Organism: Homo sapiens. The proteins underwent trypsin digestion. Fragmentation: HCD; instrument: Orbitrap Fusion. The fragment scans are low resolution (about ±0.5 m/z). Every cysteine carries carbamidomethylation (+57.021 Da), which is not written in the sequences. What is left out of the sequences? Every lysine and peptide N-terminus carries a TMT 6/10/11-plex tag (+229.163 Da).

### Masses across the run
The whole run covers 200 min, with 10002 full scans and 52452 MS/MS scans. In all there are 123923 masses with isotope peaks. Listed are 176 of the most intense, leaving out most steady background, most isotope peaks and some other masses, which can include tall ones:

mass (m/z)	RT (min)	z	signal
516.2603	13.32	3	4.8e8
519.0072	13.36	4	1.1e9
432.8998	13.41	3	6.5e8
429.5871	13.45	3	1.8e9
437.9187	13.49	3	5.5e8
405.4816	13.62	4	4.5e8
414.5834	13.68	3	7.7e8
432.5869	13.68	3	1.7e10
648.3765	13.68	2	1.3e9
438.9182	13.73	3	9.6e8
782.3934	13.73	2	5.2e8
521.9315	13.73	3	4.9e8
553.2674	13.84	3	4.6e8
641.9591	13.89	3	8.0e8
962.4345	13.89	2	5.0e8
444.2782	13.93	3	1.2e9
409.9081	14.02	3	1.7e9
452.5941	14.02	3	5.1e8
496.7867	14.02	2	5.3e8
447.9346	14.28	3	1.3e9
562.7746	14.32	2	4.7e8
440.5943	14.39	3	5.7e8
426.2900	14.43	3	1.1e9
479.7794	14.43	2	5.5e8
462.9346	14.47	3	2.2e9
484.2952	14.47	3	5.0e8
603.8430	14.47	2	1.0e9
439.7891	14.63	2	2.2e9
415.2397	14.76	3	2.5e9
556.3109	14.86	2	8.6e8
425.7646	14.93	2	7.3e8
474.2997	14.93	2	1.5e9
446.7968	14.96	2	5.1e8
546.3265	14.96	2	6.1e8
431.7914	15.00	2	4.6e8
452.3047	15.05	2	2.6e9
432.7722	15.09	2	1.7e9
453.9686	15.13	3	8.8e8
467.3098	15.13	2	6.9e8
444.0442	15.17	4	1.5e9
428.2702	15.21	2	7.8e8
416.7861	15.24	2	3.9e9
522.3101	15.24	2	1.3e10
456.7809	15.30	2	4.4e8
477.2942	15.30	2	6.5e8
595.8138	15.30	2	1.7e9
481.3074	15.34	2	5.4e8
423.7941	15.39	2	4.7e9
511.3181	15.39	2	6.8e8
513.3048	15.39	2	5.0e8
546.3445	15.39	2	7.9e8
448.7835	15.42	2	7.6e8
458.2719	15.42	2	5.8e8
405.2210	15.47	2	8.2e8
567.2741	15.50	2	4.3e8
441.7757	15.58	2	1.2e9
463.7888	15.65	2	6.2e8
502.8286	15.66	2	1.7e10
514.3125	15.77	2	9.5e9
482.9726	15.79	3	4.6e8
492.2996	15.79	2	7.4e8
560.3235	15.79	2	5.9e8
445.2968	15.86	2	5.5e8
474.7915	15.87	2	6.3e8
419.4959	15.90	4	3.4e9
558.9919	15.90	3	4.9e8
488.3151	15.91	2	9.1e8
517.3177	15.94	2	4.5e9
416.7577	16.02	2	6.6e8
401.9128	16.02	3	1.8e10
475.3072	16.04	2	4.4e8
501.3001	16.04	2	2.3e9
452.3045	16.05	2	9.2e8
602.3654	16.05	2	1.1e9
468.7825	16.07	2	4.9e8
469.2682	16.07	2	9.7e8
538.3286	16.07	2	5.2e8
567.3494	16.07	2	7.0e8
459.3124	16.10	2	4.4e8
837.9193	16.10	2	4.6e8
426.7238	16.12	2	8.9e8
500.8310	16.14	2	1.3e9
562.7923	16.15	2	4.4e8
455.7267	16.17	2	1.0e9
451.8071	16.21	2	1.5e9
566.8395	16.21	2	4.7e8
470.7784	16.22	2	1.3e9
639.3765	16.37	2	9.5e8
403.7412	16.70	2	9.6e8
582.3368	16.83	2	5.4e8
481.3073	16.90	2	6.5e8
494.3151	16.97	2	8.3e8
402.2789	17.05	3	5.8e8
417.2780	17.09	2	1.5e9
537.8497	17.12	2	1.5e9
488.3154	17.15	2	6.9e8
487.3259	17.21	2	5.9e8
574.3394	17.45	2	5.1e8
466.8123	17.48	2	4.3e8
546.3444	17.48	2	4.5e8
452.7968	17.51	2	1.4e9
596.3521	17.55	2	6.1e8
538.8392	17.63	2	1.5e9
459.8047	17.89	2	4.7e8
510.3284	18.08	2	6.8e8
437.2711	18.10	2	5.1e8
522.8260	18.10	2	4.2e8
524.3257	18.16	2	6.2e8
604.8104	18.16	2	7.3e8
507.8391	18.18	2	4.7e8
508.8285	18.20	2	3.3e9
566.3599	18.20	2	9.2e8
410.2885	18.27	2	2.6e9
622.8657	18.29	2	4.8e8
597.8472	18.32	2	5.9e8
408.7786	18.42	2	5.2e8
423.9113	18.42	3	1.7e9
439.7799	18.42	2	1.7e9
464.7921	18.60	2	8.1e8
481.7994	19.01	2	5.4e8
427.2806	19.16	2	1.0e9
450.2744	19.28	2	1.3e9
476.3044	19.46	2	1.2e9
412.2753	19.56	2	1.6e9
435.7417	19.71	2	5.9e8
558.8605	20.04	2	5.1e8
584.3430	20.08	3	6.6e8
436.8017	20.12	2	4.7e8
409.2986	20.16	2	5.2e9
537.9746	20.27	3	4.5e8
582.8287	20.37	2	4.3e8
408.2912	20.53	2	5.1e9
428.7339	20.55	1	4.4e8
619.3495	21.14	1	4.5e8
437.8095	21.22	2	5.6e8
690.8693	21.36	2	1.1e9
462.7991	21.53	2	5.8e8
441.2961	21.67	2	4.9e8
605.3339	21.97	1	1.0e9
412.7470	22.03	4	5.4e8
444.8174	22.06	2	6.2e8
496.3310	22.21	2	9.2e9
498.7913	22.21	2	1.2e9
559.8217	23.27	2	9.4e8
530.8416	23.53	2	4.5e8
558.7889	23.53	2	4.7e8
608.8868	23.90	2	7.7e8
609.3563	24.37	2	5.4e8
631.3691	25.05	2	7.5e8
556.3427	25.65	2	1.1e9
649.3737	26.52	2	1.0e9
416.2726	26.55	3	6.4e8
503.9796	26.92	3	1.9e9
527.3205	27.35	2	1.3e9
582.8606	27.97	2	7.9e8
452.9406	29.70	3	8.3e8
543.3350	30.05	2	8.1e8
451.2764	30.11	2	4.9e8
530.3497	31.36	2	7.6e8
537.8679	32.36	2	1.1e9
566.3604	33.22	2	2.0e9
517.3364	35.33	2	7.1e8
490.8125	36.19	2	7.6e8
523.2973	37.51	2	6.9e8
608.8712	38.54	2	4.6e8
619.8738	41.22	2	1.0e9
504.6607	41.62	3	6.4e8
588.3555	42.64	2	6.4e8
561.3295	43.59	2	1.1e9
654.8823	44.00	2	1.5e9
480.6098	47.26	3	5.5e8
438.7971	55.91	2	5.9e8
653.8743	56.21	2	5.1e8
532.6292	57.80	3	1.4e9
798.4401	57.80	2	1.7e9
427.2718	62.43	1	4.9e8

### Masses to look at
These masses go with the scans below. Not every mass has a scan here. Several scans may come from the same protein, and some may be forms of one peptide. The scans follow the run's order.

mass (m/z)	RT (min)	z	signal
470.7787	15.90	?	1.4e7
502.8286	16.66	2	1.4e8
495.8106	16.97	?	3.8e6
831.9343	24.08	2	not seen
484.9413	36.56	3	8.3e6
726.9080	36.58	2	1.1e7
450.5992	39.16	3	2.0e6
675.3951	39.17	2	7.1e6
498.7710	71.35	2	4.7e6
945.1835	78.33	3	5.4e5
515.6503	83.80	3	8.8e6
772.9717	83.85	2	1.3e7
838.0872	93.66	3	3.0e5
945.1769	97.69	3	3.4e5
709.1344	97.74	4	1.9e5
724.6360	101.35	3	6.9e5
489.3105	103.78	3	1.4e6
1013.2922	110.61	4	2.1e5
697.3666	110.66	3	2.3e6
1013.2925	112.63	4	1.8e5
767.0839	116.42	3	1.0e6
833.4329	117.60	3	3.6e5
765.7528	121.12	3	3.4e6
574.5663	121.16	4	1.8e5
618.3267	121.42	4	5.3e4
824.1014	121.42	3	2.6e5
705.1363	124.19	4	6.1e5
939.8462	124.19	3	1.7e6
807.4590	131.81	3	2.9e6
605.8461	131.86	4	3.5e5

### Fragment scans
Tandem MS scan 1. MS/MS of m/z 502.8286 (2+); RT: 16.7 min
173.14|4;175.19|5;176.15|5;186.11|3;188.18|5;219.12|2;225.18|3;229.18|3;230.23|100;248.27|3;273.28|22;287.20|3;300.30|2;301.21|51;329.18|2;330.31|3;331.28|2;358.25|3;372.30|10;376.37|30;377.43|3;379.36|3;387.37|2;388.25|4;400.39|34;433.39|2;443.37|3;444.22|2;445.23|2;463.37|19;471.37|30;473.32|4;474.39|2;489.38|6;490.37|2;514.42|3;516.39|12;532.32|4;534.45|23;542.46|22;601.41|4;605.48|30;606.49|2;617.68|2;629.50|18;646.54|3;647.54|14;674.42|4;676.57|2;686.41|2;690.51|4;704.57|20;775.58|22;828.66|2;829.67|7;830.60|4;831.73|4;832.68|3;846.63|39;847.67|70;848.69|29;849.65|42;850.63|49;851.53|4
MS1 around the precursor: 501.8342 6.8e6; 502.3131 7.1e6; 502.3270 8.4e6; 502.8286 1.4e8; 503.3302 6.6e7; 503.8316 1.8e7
Peptide: no reliable match

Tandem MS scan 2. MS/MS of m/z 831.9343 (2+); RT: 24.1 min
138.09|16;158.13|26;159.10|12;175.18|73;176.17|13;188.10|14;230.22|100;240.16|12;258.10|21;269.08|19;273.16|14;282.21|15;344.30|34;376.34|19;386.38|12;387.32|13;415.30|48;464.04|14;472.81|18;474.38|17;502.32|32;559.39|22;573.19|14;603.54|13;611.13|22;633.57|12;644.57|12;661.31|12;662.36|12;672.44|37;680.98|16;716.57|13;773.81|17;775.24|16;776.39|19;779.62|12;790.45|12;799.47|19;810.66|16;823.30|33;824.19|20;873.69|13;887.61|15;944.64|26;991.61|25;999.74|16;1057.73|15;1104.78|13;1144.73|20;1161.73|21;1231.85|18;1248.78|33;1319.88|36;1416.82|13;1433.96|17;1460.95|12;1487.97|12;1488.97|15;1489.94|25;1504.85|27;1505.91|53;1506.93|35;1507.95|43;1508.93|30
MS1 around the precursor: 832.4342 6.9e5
Peptide: NASGLTNGLSSQER
Match probability: 99%
Marked peaks: 175.18 y1, 415.30 b2, 672.44 b5, 1319.88 y13, 344.30 b1, 823.30 parent-H2O(2+), 1248.78 y12, 502.32 b3, 944.64 b8, 158.13 y1-NH3, 991.61 y9, 559.39 b4, 1161.73 y11, 1144.73 b10, 776.39 y7, 1231.85 b11, 474.38 a3, 1488.97 b13, 1057.73 b9, 887.61 b7, 387.32 a2, 1104.78 y10, 644.57 a5

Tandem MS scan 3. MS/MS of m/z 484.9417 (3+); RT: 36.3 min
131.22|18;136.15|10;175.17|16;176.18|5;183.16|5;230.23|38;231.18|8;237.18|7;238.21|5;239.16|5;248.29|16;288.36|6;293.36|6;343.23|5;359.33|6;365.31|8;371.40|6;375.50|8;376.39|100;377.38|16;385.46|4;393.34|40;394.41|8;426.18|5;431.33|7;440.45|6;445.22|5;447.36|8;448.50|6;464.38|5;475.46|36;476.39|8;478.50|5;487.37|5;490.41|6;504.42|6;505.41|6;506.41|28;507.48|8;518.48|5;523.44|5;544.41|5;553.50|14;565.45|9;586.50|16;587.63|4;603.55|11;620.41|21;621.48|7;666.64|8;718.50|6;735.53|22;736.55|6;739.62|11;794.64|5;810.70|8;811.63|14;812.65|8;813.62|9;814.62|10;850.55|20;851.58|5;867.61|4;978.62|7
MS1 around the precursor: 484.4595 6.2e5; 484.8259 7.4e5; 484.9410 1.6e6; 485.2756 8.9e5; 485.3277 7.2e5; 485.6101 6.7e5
Peptide: YLNDDQVK
Match probability: 99%
Marked peaks: 376.39 y1, 393.34 b1, 475.46 y2, 506.41 b2, 735.53 b4, 620.41 b3, 850.55 b5, 377.38 y1 isotope, 586.50 y3-NH3, 603.55 y3, 136.15 Imm-Y, 507.48 b2 isotope, 476.39 y2 isotope, 394.41 b1 isotope, 365.31 a1, 621.48 b3 isotope, 978.62 b6, 736.55 b4 isotope, 718.50 y4, 851.58 b5 isotope, 478.50 a2, 587.63 y3-NH3 isotope

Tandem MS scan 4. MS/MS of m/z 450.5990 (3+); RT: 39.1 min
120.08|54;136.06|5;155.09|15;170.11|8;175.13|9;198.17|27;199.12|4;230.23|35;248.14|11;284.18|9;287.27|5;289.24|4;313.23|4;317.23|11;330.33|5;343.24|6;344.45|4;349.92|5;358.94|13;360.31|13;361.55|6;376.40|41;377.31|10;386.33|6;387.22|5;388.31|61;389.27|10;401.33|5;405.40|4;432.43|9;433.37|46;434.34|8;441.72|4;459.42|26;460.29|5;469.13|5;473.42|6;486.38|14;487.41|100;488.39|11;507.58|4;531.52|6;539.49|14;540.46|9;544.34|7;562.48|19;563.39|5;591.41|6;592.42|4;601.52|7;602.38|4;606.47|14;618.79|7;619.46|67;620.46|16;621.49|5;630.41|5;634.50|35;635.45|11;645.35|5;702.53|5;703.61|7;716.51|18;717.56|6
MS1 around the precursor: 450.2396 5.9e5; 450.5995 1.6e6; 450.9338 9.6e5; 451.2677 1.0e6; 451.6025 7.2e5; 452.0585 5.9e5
Peptide: SAVFPGEGK
Match probability: 99%
Marked peaks: 487.41 b3, 619.46 y4, 388.31 b2, 120.08 Imm-F, 433.37 y2, 376.40 y1, 634.50 b4, 459.42 a3 or b7(2+), 562.48 y3, 716.51 y5, 620.46 y4 isotope, 358.94 y5(2+), 360.31 a2, 635.45 b4 isotope, 488.39 b3 isotope, 317.23 b1, 389.27 b2 isotope, 377.31 y1 isotope, 432.43 y6(2+), 434.34 y2 isotope, 717.56 y5 isotope, 563.39 y3 isotope

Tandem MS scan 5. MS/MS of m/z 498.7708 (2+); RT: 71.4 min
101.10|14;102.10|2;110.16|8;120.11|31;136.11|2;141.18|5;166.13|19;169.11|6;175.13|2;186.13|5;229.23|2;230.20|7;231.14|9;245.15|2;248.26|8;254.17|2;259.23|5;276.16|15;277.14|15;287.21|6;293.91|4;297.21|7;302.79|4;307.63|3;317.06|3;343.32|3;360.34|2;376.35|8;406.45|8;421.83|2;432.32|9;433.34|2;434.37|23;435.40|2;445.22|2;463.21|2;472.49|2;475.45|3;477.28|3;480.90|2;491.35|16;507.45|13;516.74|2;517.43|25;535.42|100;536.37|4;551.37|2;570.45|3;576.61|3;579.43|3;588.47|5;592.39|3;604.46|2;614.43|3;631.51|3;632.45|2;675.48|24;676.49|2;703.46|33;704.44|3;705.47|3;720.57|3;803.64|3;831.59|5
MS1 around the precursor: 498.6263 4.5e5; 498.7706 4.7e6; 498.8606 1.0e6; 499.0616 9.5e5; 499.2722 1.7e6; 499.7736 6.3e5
Peptide: GFTPAQF
Match probability: 99%
Marked peaks: 535.42 b3, 703.46 b5, 120.11 Imm-F, 517.43 b3-H2O, 675.48 a5, 434.37 b2, 166.13 y1, 276.16 y2-H2O, 507.45 a3, 287.21 b1, 831.59 b6, 259.23 a1, 536.37 b3 isotope, 614.43 b4-H2O, 704.44 b5 isotope, 604.46 a4, 435.40 b2 isotope

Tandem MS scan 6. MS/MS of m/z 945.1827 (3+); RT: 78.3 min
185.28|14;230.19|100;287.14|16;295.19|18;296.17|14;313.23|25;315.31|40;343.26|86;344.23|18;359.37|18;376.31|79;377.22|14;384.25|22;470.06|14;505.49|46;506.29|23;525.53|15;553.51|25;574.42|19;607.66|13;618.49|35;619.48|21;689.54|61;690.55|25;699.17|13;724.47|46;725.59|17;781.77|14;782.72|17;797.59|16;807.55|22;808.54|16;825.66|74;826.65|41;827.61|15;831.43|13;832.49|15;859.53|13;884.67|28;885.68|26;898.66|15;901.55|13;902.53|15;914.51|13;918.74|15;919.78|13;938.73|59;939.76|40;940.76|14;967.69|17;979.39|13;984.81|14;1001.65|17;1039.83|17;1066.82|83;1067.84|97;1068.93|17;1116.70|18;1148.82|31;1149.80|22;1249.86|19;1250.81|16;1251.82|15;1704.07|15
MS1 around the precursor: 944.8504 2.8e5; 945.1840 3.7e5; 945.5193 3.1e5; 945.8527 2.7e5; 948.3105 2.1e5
Peptide: LPIGNTIQPSQAATFM(ox)NDAIEK
Match probability: 90%
Marked peaks: 343.26 b1, 1066.82 b8, 376.31 y1, 825.66 b6, 689.54 y4, 938.73 b7, 724.47 b5, 505.49 y2, 826.65 b6 isotope, 939.76 b7 isotope, 315.31 a1, 618.49 y3, 884.67 y14(2+), 553.51 b3, 690.55 y4 isotope, 807.55 b6-H2O, 359.37 y1-NH3, 797.59 a6, 525.53 a3, 918.74 y6, 470.06 b7(2+), 377.22 y1 isotope, 901.55 y6-NH3

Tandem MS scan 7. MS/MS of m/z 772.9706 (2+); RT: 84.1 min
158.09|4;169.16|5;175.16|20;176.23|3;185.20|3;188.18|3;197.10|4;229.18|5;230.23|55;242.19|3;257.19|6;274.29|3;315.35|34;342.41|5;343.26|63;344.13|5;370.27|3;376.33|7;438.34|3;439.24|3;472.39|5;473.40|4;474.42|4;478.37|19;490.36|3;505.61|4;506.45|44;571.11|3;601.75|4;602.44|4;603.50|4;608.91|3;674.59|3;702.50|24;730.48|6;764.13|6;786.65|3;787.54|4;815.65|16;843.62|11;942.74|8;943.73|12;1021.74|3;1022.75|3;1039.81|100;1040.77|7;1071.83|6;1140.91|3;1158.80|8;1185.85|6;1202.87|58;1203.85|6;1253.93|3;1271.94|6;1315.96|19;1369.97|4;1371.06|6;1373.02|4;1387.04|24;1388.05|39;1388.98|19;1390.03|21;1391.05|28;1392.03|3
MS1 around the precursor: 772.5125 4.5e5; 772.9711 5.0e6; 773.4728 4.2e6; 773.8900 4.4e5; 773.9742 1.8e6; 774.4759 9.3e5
Peptide: LYPVLQQSLVR
Match probability: 99%
Marked peaks: 1039.81 y9, 343.26 b1, 1202.87 y10, 506.45 b2, 315.35 a1, 702.50 b4, 175.16 y1, 478.37 a2, 815.65 b5, 943.73 b6, 843.62 y7, 942.74 y8, 1158.80 b8, 1040.77 y9 isotope, 257.19 y2-NH3, 1271.94 b9, 1203.85 y10 isotope, 764.13 parent-H2O(2+), 1371.06 b10, 1071.83 b7, 730.48 y6, 1185.85 y10-NH3, 603.50 b3, 474.42 y4, 602.44 y5, 674.59 a4, 1253.93 b9-H2O, 1140.91 b8-H2O, 1021.74 y9-H2O, 274.29 y2, 370.27 y3-NH3

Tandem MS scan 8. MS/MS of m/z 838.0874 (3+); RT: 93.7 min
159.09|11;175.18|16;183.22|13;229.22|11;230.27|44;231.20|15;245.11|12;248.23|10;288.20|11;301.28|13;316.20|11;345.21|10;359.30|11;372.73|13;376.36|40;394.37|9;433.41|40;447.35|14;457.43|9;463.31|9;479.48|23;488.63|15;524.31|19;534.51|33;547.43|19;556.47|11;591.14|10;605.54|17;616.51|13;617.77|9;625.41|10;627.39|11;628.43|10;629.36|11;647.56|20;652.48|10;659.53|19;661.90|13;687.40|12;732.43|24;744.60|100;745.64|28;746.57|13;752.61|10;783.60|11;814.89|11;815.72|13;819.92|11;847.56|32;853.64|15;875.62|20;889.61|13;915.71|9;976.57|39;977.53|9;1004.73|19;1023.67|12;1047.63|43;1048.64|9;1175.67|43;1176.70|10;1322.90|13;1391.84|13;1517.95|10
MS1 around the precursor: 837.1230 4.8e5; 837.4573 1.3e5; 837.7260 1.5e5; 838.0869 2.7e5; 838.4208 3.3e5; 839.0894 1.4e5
Peptide: EGMGQDEAQFSVEMPLTGK
Match probability: 99%
Marked peaks: 744.60 y5, 1047.63 b8, 1175.67 b9, 433.41 y2, 376.36 y1, 976.57 b7, 534.51 y3, 847.56 b6, 745.64 y5 isotope, 732.43 b5, 647.56 y4, 875.62 y6, 547.43 b3, 1004.73 y7, 661.90 b10(2+), 359.30 b1, 1176.70 b9 isotope, 977.53 b7 isotope, 1048.64 b8 isotope

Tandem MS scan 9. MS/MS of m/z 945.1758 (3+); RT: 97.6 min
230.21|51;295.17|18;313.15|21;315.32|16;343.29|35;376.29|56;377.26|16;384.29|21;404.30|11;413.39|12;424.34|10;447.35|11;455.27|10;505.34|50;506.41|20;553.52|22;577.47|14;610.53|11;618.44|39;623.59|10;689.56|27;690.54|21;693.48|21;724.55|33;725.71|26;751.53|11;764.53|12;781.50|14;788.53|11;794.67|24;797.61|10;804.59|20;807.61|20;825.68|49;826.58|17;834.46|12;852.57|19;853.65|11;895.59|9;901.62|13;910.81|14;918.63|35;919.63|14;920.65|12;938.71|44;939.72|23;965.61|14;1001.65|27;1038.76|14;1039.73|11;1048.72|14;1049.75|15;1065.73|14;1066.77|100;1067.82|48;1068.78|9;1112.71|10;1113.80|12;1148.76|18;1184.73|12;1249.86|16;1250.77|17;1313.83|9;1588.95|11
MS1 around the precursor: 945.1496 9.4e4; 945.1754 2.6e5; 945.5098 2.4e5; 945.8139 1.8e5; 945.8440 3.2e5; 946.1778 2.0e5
Same precursor as scan 6, but 19 min later. The peaks in common include that scan's b6, b7, b8, y1, y2, y3, y4 and y6.
Peptide: LPIGNTIQPSQAATFM(ox)NDAIEK
Match probability: 99%
Marked peaks: 1066.77 b8, 376.29 y1, 505.34 y2, 825.68 b6, 1067.82 b8 isotope, 938.71 b7, 618.44 y3, 343.29 b1, 918.63 y6, 724.55 b5, 689.56 y4, 939.72 b7 isotope, 553.52 b3, 804.59 y5, 506.41 y2 isotope, 807.61 b6-H2O, 826.58 b6 isotope, 1250.77 b10, 377.26 y1 isotope, 315.32 a1, 1049.75 b8-NH3, 919.63 y6 isotope, 1048.72 b8-H2O or y7-NH3, 1038.76 a8, 1065.73 y7, 901.62 y6-NH3, 413.39 b6(2+), 610.53 b4, 1112.71 y18(2+), 797.61 a6, 1313.83 y9

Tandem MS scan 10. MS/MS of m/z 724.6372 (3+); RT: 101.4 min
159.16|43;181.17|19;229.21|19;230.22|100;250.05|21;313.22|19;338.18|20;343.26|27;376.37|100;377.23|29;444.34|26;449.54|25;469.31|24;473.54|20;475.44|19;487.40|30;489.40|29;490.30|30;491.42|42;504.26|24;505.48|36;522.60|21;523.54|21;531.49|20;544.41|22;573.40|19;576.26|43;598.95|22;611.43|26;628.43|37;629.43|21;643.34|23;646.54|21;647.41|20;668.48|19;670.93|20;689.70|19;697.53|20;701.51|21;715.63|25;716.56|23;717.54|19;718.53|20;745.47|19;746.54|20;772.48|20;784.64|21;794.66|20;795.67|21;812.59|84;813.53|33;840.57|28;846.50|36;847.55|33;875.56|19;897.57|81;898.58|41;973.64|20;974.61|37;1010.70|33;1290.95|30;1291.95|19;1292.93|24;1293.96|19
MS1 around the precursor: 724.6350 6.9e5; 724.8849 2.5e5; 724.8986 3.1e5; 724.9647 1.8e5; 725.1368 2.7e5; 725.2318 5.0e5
Peptide: unassigned

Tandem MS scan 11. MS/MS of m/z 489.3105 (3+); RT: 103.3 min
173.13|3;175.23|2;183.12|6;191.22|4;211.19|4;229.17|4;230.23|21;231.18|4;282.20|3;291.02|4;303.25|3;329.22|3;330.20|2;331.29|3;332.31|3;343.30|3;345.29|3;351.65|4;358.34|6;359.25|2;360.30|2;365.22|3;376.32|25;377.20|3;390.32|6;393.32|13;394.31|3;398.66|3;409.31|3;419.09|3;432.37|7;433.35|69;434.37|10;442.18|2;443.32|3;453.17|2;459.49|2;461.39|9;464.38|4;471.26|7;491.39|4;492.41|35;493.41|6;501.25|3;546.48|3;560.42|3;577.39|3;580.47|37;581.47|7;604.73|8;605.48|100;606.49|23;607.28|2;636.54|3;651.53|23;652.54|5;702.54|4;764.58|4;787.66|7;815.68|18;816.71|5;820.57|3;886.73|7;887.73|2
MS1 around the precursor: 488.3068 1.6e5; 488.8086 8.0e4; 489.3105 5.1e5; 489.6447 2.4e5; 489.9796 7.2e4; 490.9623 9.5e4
Peptide: YVLPLAFGK
Match probability: 99%
Marked peaks: 605.48 b3, 433.35 y2, 580.47 y3, 492.41 b2, 376.32 y1, 606.49 b3 isotope, 651.53 y4, 815.68 b5, 393.32 b1, 434.37 y2 isotope, 581.47 y3 isotope, 886.73 b6, 358.34 y1-H2O, 493.41 b2 isotope, 816.71 b5 isotope, 652.54 y4 isotope, 702.54 b4, 464.38 a2, 764.58 y5, 394.31 b1 isotope, 377.20 y1 isotope, 887.73 b6 isotope

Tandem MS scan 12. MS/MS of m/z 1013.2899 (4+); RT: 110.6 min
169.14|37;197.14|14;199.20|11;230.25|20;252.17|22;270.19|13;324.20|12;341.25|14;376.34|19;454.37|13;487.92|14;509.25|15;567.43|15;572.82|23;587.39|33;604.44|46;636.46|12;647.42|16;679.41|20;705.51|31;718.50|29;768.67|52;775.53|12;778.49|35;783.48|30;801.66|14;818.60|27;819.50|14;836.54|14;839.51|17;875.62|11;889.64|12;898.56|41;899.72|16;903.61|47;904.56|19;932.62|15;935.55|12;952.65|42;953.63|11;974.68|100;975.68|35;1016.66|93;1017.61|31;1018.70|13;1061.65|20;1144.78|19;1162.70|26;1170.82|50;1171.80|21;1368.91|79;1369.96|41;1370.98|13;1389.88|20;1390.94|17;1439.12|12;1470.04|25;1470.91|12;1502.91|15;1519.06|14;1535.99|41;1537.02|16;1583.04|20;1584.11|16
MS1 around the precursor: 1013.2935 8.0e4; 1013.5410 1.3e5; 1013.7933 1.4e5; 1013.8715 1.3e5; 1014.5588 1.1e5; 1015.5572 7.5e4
Peptide: AM(ox)QAAGQIPATALLPTM(ox)TPDGLAVTPTPVPVVGSQMTR
Match probability: 90%
Marked peaks: 974.68 y9, 1016.66 b8, 1368.91 y13, 1170.82 y11, 903.61 b7, 604.44 y5-H2O, 1369.96 y13 isotope, 778.49 y7, 975.68 y9 isotope, 1017.61 b8 isotope, 718.50 b5, 1470.04 b13 or y14, 1171.80 y11 isotope, 1583.04 b14, 679.41 y6, 904.56 b7 isotope, 647.42 b4, 1584.11 b14 isotope, 487.92 y9(2+), 775.53 b6, 636.46 y12(2+), 875.62 a7

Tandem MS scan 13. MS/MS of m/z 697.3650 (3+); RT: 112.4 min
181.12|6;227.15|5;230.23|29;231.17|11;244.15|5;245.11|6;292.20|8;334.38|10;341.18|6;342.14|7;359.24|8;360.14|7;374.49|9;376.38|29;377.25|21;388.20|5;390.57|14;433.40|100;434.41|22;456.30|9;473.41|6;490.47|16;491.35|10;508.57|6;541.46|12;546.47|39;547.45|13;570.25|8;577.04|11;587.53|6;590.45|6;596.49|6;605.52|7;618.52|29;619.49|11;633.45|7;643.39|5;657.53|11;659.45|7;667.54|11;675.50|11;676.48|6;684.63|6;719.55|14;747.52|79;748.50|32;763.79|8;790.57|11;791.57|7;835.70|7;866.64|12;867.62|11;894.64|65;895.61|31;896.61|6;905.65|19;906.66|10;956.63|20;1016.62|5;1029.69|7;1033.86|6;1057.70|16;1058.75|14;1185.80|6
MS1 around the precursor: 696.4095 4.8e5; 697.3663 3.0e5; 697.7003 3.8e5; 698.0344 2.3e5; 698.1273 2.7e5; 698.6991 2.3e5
Peptide: FLQEFYQDDELGK
Match probability: 99%
Marked peaks: 433.40 y2, 747.52 b4, 894.64 b5, 546.47 y3, 748.50 b4 isotope, 895.61 b5 isotope, 618.52 b3, 376.38 y1, 434.41 y2 isotope, 905.65 y6, 1057.70 b6, 490.47 b2, 719.55 a4, 1058.75 b6 isotope, 547.45 y3 isotope, 866.64 a5, 619.49 b3 isotope, 790.57 y5, 675.50 y4, 657.53 y4-H2O, 906.66 y6 isotope, 374.49 b4(2+), 791.57 y5 isotope, 1185.80 b7, 676.48 y4 isotope, 1016.62 y7-NH3

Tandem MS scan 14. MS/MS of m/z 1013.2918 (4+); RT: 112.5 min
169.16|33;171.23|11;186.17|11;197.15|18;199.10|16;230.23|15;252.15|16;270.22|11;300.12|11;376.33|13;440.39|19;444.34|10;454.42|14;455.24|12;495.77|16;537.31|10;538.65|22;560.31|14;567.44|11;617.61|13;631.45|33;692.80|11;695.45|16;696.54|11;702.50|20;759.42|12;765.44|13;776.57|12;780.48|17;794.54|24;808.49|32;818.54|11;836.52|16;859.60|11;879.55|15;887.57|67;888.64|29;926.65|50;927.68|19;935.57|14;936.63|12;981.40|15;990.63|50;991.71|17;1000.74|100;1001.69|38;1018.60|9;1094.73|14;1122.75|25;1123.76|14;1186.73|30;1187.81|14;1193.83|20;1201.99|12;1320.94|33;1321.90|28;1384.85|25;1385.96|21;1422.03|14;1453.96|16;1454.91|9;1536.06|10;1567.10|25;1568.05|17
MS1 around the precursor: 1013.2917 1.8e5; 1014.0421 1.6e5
Peptide: AMQAAGQIPATALLPTM(ox)TPDGLAVTPTPVPVVGSQM(ox)TR
Match probability: 90%
Marked peaks: 1000.74 b8, 887.57 b7, 990.63 y9, 1001.69 b8 isotope, 631.45 b4, 1186.73 y11, 888.64 b7 isotope, 1567.10 b14, 1384.85 y13, 794.54 y7, 1385.96 y13 isotope, 702.50 b5, 991.71 y9 isotope, 1568.05 b14 isotope, 695.45 y6, 1453.96 b13, 1187.81 y11 isotope, 560.31 b3, 776.57 y7-H2O, 759.42 b6, 859.60 a7, 1454.91 b13 isotope

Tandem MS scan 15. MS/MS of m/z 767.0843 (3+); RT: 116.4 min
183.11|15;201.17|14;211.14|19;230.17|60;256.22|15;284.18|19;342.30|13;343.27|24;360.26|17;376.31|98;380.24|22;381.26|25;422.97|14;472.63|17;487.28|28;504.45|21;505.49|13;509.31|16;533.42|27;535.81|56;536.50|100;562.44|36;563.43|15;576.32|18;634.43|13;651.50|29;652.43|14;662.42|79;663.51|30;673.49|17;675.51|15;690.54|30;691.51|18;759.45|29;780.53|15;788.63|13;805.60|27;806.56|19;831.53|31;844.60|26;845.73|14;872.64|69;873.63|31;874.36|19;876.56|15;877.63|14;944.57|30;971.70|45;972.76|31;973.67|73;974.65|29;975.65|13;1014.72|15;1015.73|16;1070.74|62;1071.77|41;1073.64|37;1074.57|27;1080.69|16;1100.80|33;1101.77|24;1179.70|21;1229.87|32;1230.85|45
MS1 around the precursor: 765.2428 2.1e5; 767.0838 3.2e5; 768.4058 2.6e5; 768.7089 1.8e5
Peptide: LW(kyn)EPLVEEPPADQWK
Match probability: 90%
Marked peaks: 376.31 y1, 662.42 b3, 973.67 y6, 872.64 b5, 1070.74 y7, 535.81 y7(2+), 971.70 b6, 1071.77 y7 isotope, 562.44 y2, 1100.80 b7, 1229.87 b8, 972.76 b6 isotope, 873.63 b5 isotope, 690.54 y3, 663.51 b3 isotope, 759.45 b4, 974.65 y6 isotope, 533.42 b2, 805.60 y4, 844.60 a5, 1101.77 b7 isotope, 343.27 b1, 673.49 y3-NH3, 563.43 y2 isotope, 876.56 y5, 634.43 a3

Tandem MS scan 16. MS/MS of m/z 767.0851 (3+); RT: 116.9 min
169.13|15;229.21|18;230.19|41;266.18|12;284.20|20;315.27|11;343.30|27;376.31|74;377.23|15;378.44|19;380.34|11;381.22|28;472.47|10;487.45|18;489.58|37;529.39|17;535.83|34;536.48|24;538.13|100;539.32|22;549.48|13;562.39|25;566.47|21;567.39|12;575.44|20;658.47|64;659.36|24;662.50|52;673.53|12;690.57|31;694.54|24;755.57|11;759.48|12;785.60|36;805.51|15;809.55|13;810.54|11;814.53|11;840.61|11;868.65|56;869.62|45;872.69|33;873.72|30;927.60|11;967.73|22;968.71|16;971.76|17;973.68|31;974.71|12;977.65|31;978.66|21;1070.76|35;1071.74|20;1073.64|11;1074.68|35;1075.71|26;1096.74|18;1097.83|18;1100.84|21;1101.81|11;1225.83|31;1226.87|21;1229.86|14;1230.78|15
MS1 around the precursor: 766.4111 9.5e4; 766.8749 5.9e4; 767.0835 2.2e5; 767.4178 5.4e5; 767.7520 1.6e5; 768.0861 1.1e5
Peptide: LWEPLVEEPPADQW(kyn)K
Match probability: 45%
Competing matches: LW(kyn)EPLVEEPPADQWK 5%
The doubt is over which residue is modified.
Marked peaks under the best match: 538.13 y7(2+), 376.31 y1, 658.47 b3, 868.65 b5, 489.58 y6(2+), 1074.68 y7, 977.65 y6, 1225.83 b8, 343.30 b1, 1075.71 y7 isotope, 659.36 b3 isotope, 694.54 y3, 967.73 b6, 566.47 y2, 1226.87 b8 isotope, 978.66 y6 isotope, 1096.74 b7, 529.39 b2, 968.71 b6 isotope, 377.23 y1 isotope, 809.55 y4, 755.57 b4, 840.61 a5, 315.27 a1

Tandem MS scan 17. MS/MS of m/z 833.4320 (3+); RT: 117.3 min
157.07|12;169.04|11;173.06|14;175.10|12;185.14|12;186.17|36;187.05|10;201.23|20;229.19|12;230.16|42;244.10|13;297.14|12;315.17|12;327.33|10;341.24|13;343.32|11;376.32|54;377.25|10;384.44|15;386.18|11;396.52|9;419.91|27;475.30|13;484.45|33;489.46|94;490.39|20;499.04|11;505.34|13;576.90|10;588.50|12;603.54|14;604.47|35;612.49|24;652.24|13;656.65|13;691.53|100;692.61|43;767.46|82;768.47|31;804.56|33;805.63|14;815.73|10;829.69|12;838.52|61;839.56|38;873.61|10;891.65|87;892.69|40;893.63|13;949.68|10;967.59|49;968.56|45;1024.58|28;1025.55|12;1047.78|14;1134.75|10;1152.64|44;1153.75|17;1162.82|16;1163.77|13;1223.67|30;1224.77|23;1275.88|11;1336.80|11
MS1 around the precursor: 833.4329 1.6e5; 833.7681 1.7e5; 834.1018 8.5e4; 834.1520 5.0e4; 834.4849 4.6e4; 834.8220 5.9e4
Peptide: GW(diox)FDAEGQALDGVSISDLK
Match probability: 90%
Marked peaks: 691.53 y4, 489.46 y2, 891.65 y6, 767.46 b4, 838.52 b5, 376.32 y1, 967.59 b6, 1152.64 b8, 692.61 y4 isotope, 892.69 y6 isotope, 839.56 b5 isotope, 604.47 y3, 484.45 b6(2+), 804.56 y5, 768.47 b4 isotope, 1223.67 b9, 1024.58 b7, 419.91 b5(2+), 612.49 b9(2+), 1224.77 b9 isotope, 490.39 y2 isotope, 1153.75 b8 isotope, 1162.82 y9, 384.44 b4(2+), 603.54 b9-H2O(2+), 805.63 y5 isotope, 1047.78 y8, 1163.77 y9 isotope, 505.34 b2, 1025.55 b7 isotope, 1336.80 b10, 1275.88 y10, 377.25 y1 isotope, 873.61 y6-H2O, 576.90 b8(2+)

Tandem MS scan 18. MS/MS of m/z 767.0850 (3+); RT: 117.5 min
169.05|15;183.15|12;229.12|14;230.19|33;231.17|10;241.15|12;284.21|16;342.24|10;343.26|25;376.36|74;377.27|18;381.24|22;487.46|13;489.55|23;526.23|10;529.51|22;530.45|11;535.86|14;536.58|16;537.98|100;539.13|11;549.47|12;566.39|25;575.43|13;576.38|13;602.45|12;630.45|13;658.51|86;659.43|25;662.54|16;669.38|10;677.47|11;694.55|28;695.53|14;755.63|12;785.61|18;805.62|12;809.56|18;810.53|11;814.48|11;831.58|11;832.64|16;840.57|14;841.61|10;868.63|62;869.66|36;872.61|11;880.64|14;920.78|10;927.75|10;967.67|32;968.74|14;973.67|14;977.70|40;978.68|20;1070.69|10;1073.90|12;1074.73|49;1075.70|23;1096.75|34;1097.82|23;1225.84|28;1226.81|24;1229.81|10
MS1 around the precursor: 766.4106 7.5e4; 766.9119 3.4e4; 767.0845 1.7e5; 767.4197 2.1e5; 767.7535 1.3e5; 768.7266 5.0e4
Peptide: LWEPLVEEPPADQW(kyn)K
Match probability: 90%
Marked peaks: 537.98 y7(2+), 658.51 b3, 376.36 y1, 868.63 b5, 1074.73 y7, 977.70 y6, 869.66 b5 isotope, 1096.75 b7, 967.67 b6, 694.55 y3, 1225.84 b8, 566.39 y2, 659.43 b3 isotope, 343.26 b1, 1226.81 b8 isotope, 489.55 y6(2+), 1097.82 b7 isotope, 1075.70 y7 isotope, 978.68 y6 isotope, 809.56 y4, 377.27 y1 isotope, 968.74 b6 isotope, 695.53 y3 isotope, 880.64 y5, 630.45 a3, 755.63 b4, 602.45 y8(2+), 810.53 y4 isotope, 677.47 y3-NH3

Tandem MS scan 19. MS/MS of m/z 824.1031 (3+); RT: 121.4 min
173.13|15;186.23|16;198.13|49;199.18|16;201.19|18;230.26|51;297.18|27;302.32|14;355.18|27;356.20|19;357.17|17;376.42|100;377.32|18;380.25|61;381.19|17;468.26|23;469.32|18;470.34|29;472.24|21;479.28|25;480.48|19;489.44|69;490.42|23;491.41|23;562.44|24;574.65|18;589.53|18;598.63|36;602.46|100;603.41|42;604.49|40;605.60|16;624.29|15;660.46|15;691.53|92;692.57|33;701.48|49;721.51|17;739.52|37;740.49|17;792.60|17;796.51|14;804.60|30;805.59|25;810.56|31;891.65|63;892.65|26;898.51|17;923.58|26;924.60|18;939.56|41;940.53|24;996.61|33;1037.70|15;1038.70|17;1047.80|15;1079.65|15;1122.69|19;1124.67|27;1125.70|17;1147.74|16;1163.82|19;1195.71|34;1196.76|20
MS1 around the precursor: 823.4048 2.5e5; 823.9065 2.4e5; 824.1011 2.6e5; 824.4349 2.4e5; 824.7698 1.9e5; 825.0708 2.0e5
Against scan 17, the neutral mass is about 27.99 Da lighter. Recurring here: that scan's y1, y2, y3, y4, y5, y6 and y8. Shifted by that mass: scan 17's b4 to 739.52, b5 to 810.56, b6 to 939.56, b7 to 996.61, b8 to 1124.67.
Peptide: GW(kyn)FDAEGQALDGVSISDLK
Match probability: 85%
Marked peaks: 376.42 y1, 691.53 y4, 489.44 y2, 891.65 y6, 939.56 b6, 604.49 y3, 739.52 b4, 598.63 b9(2+), 1195.71 b9, 692.57 y4 isotope, 996.61 b7, 810.56 b5, 804.60 y5, 1124.67 b8, 892.65 y6 isotope, 940.53 b6 isotope, 490.42 y2 isotope, 1196.76 b9 isotope, 589.53 b9-H2O(2+), 377.32 y1 isotope, 740.49 b4 isotope, 1125.70 b8 isotope, 721.51 b4-H2O, 792.60 b5-H2O, 605.60 y3 isotope, 1047.80 y8

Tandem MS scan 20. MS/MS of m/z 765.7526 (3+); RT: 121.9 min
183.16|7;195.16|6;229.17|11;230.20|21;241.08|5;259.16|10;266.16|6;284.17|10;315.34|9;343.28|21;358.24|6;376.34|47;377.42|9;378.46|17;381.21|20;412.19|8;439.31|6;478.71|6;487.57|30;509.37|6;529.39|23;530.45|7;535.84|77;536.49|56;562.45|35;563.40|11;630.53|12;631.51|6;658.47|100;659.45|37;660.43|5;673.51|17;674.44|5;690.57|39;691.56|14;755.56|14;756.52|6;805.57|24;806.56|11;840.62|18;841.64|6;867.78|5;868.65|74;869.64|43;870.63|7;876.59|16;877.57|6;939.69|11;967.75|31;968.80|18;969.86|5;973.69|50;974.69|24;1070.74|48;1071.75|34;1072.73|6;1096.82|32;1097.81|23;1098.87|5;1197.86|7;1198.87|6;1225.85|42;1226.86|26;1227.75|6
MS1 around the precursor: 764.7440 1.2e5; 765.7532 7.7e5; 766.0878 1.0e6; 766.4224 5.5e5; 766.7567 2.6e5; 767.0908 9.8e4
Relative to scan 15, the neutral mass is about 4.00 Da lighter. The peaks in common include scan 15's y1, y2, y3, y4, y5, y6, y7 and y7(2+). Moved by the same mass: that scan's b2 to 529.39, b3 to 658.47, b4 to 755.56, b5 to 868.65, b6 to 967.75.
Peptide: LWEPLVEEPPADQWK
Match probability: 99%
Marked peaks: 658.47 b3, 535.84 y7(2+), 868.65 b5, 973.69 y6, 1070.74 y7, 376.34 y1, 869.64 b5 isotope, 1225.85 b8, 690.57 y3, 659.45 b3 isotope, 562.45 y2, 1071.75 y7 isotope, 1096.82 b7, 967.75 b6, 487.57 y6(2+), 1226.86 b8 isotope, 974.69 y6 isotope, 805.57 y4, 529.39 b2, 1097.81 b7 isotope, 343.28 b1, 840.62 a5, 968.80 b6 isotope, 378.46 b4(2+), 673.51 y3-NH3, 876.59 y5, 691.56 y3 isotope, 755.56 b4, 630.53 a3, 939.69 a6, 563.40 y2 isotope, 806.56 y4 isotope, 377.42 y1 isotope, 315.34 a1, 530.45 b2 isotope, 756.52 b4 isotope, 877.57 y5 isotope, 674.44 y3-NH3 isotope, 867.78 b13(2+)

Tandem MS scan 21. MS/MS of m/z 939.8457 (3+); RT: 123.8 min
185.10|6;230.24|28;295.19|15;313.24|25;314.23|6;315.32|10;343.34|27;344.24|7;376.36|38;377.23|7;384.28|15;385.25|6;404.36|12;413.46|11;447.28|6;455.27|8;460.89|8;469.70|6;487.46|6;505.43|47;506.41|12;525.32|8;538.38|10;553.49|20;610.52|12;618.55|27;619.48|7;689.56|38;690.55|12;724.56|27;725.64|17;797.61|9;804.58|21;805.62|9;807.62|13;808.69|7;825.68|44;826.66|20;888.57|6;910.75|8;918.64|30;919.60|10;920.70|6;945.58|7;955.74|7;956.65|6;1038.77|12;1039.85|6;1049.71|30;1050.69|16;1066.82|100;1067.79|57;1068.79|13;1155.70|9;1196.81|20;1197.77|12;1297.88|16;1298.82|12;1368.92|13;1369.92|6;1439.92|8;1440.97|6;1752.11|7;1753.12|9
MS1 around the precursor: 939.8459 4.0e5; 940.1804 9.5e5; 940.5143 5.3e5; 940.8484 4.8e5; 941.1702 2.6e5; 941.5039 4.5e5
Compared with scan 9, the neutral mass is about 15.99 Da lighter. Recurring here: scan 9's b6(2+), b8, y1, y2, y3, y4, y5 and y6. Shifted by that mass: scan 9's y7 to 1049.71, y9 to 1297.88.
Peptide: LPIGNTIQPSQAATFMNDAIEK
Match probability: 99%
Marked peaks: 1066.82 b8, 1067.79 b8 isotope, 505.43 y2, 825.68 b6, 689.56 y4, 376.36 y1, 1049.71 y7, 918.64 y6, 724.56 b5, 618.55 y3, 343.34 b1, 804.58 y5, 553.49 b3, 826.66 b6 isotope, 1196.81 y8, 1050.69 y7 isotope, 1297.88 y9, 807.62 b6-H2O, 1368.92 y10, 610.52 b4, 506.41 y2 isotope, 1038.77 a8 or y17-H2O(2+), 1197.77 y8 isotope, 1298.82 y9 isotope, 690.55 y4 isotope, 413.46 b6(2+), 315.32 a1, 919.60 y6 isotope, 805.62 y5 isotope, 797.61 a6, 1439.92 y11, 910.75 a7, 619.48 y3 isotope, 377.23 y1 isotope, 1440.97 y11 isotope, 1369.92 y10 isotope, 487.46 y2-H2O

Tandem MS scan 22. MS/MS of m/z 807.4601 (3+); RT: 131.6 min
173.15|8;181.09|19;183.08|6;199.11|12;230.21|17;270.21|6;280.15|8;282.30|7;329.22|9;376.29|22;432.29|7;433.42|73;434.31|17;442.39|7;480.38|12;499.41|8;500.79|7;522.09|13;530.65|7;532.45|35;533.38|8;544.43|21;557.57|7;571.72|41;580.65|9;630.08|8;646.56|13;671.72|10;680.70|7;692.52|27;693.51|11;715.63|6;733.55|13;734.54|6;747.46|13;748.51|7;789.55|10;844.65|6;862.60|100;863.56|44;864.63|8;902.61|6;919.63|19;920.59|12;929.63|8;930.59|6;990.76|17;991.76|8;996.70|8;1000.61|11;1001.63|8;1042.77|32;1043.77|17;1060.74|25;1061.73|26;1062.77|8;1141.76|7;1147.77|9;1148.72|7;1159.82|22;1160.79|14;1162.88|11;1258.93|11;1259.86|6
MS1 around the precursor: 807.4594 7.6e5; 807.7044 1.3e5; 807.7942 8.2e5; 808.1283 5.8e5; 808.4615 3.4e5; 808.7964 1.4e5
Peptide: VLGFSEPTVVTAALNCVGK
Match probability: 99%
Marked peaks: 862.60 b6, 433.42 y2, 863.56 b6 isotope, 571.72 b9-H2O(2+), 532.45 y3, 1042.77 b8-H2O, 692.52 y4, 1061.73 y8, 1060.74 b8, 1159.82 b9, 376.29 y1, 919.63 y6, 434.31 y2 isotope, 990.76 y7, 1043.77 b8-H2O isotope, 1160.79 b9 isotope, 646.56 b4, 733.55 b5, 920.59 y6 isotope, 480.38 b7(2+), 1162.88 y9, 1258.93 b10, 693.51 y4 isotope, 671.72 b11-H2O(2+), 789.55 y5-NH3, 580.65 b9(2+), 329.22 b1, 1062.77 y8 isotope, 991.76 y7 isotope, 499.41 b3, 533.38 y3 isotope, 630.08 b10(2+), 1141.76 b9-H2O, 442.39 b2, 680.70 b11(2+), 715.63 b5-H2O, 902.61 y6-NH3, 1259.86 b10 isotope, 734.54 b5 isotope

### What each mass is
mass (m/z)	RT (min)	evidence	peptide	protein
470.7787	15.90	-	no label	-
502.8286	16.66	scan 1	no label	-
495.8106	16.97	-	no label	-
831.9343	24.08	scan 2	NASGLTNGLSSQER	PLEKHA6
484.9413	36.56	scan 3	YLNDDQVK	U2AF2
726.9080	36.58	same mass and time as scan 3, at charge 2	YLNDDQVK	U2AF2
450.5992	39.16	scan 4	SAVFPGEGK	PLEKHA6
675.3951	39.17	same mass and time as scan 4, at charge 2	SAVFPGEGK	PLEKHA6
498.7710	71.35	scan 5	GFTPAQF	MCM7
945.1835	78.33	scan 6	LPIGNTIQPSQAATFM(ox)NDAIEK	PRPF3
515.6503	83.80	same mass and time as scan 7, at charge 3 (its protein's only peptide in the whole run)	LYPVLQQSLVR	EXOSC6 (rests on one peptide)
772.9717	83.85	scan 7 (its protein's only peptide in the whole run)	LYPVLQQSLVR	EXOSC6 (rests on one peptide)
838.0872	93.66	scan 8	EGMGQDEAQFSVEMPLTGK	CACTIN
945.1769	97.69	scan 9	LPIGNTIQPSQAATFM(ox)NDAIEK	PRPF3
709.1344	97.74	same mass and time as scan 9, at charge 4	LPIGNTIQPSQAATFM(ox)NDAIEK	PRPF3
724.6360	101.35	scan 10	no label	-
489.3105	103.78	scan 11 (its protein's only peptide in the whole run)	YVLPLAFGK	SLC35E1 (rests on one peptide)
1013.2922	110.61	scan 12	AM(ox)QAAGQIPATALLPTM(ox)TPDGLAVTPTPVPVVGSQMTR	U2AF2
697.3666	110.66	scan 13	FLQEFYQDDELGK	MCM7
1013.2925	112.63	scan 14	AMQAAGQIPATALLPTM(ox)TPDGLAVTPTPVPVVGSQM(ox)TR	U2AF2
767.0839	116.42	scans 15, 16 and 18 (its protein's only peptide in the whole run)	LWEPLVEEPPADQW(kyn)K	NDUFA5 (rests on one peptide)
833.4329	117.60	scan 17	GW(diox)FDAEGQALDGVSISDLK	RPA1
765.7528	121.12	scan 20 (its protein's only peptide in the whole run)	LWEPLVEEPPADQWK	NDUFA5 (rests on one peptide)
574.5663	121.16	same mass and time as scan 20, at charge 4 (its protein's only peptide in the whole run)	LWEPLVEEPPADQWK	NDUFA5 (rests on one peptide)
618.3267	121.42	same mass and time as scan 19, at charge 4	GW(kyn)FDAEGQALDGVSISDLK	RPA1
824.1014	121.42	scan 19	GW(kyn)FDAEGQALDGVSISDLK	RPA1
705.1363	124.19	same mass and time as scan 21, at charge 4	LPIGNTIQPSQAATFMNDAIEK	PRPF3
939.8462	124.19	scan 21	LPIGNTIQPSQAATFMNDAIEK	PRPF3
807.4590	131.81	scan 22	VLGFSEPTVVTAALNCVGK	PRPF3
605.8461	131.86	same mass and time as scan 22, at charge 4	VLGFSEPTVVTAALNCVGK	PRPF3

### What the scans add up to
- Scans 2 and 4: 2 peptides of Pleckstrin homology domain-containing family A member 6 (PLEKHA6, Q9Y2H5). These scans cover residues 792-805 and 808-816 of its 1048 residues.
- Scans 3, 12 and 14: 2 peptides of Splicing factor U2AF 65 kDa subunit (U2AF2, P26368). These scans cover residues 109-146 and 269-276 of its 475 residues.
- Scans 5 and 13: 2 peptides of DNA replication licensing factor MCM7 (MCM7, P33993). These scans cover residues 16-28 and 688-694 of its 719 residues.
- Scans 6, 9, 21 and 22: 2 peptides of U4/U6 small nuclear ribonucleoprotein Prp3 (PRPF3, O43395). These scans cover residues 22-40 and 181-202 of its 683 residues.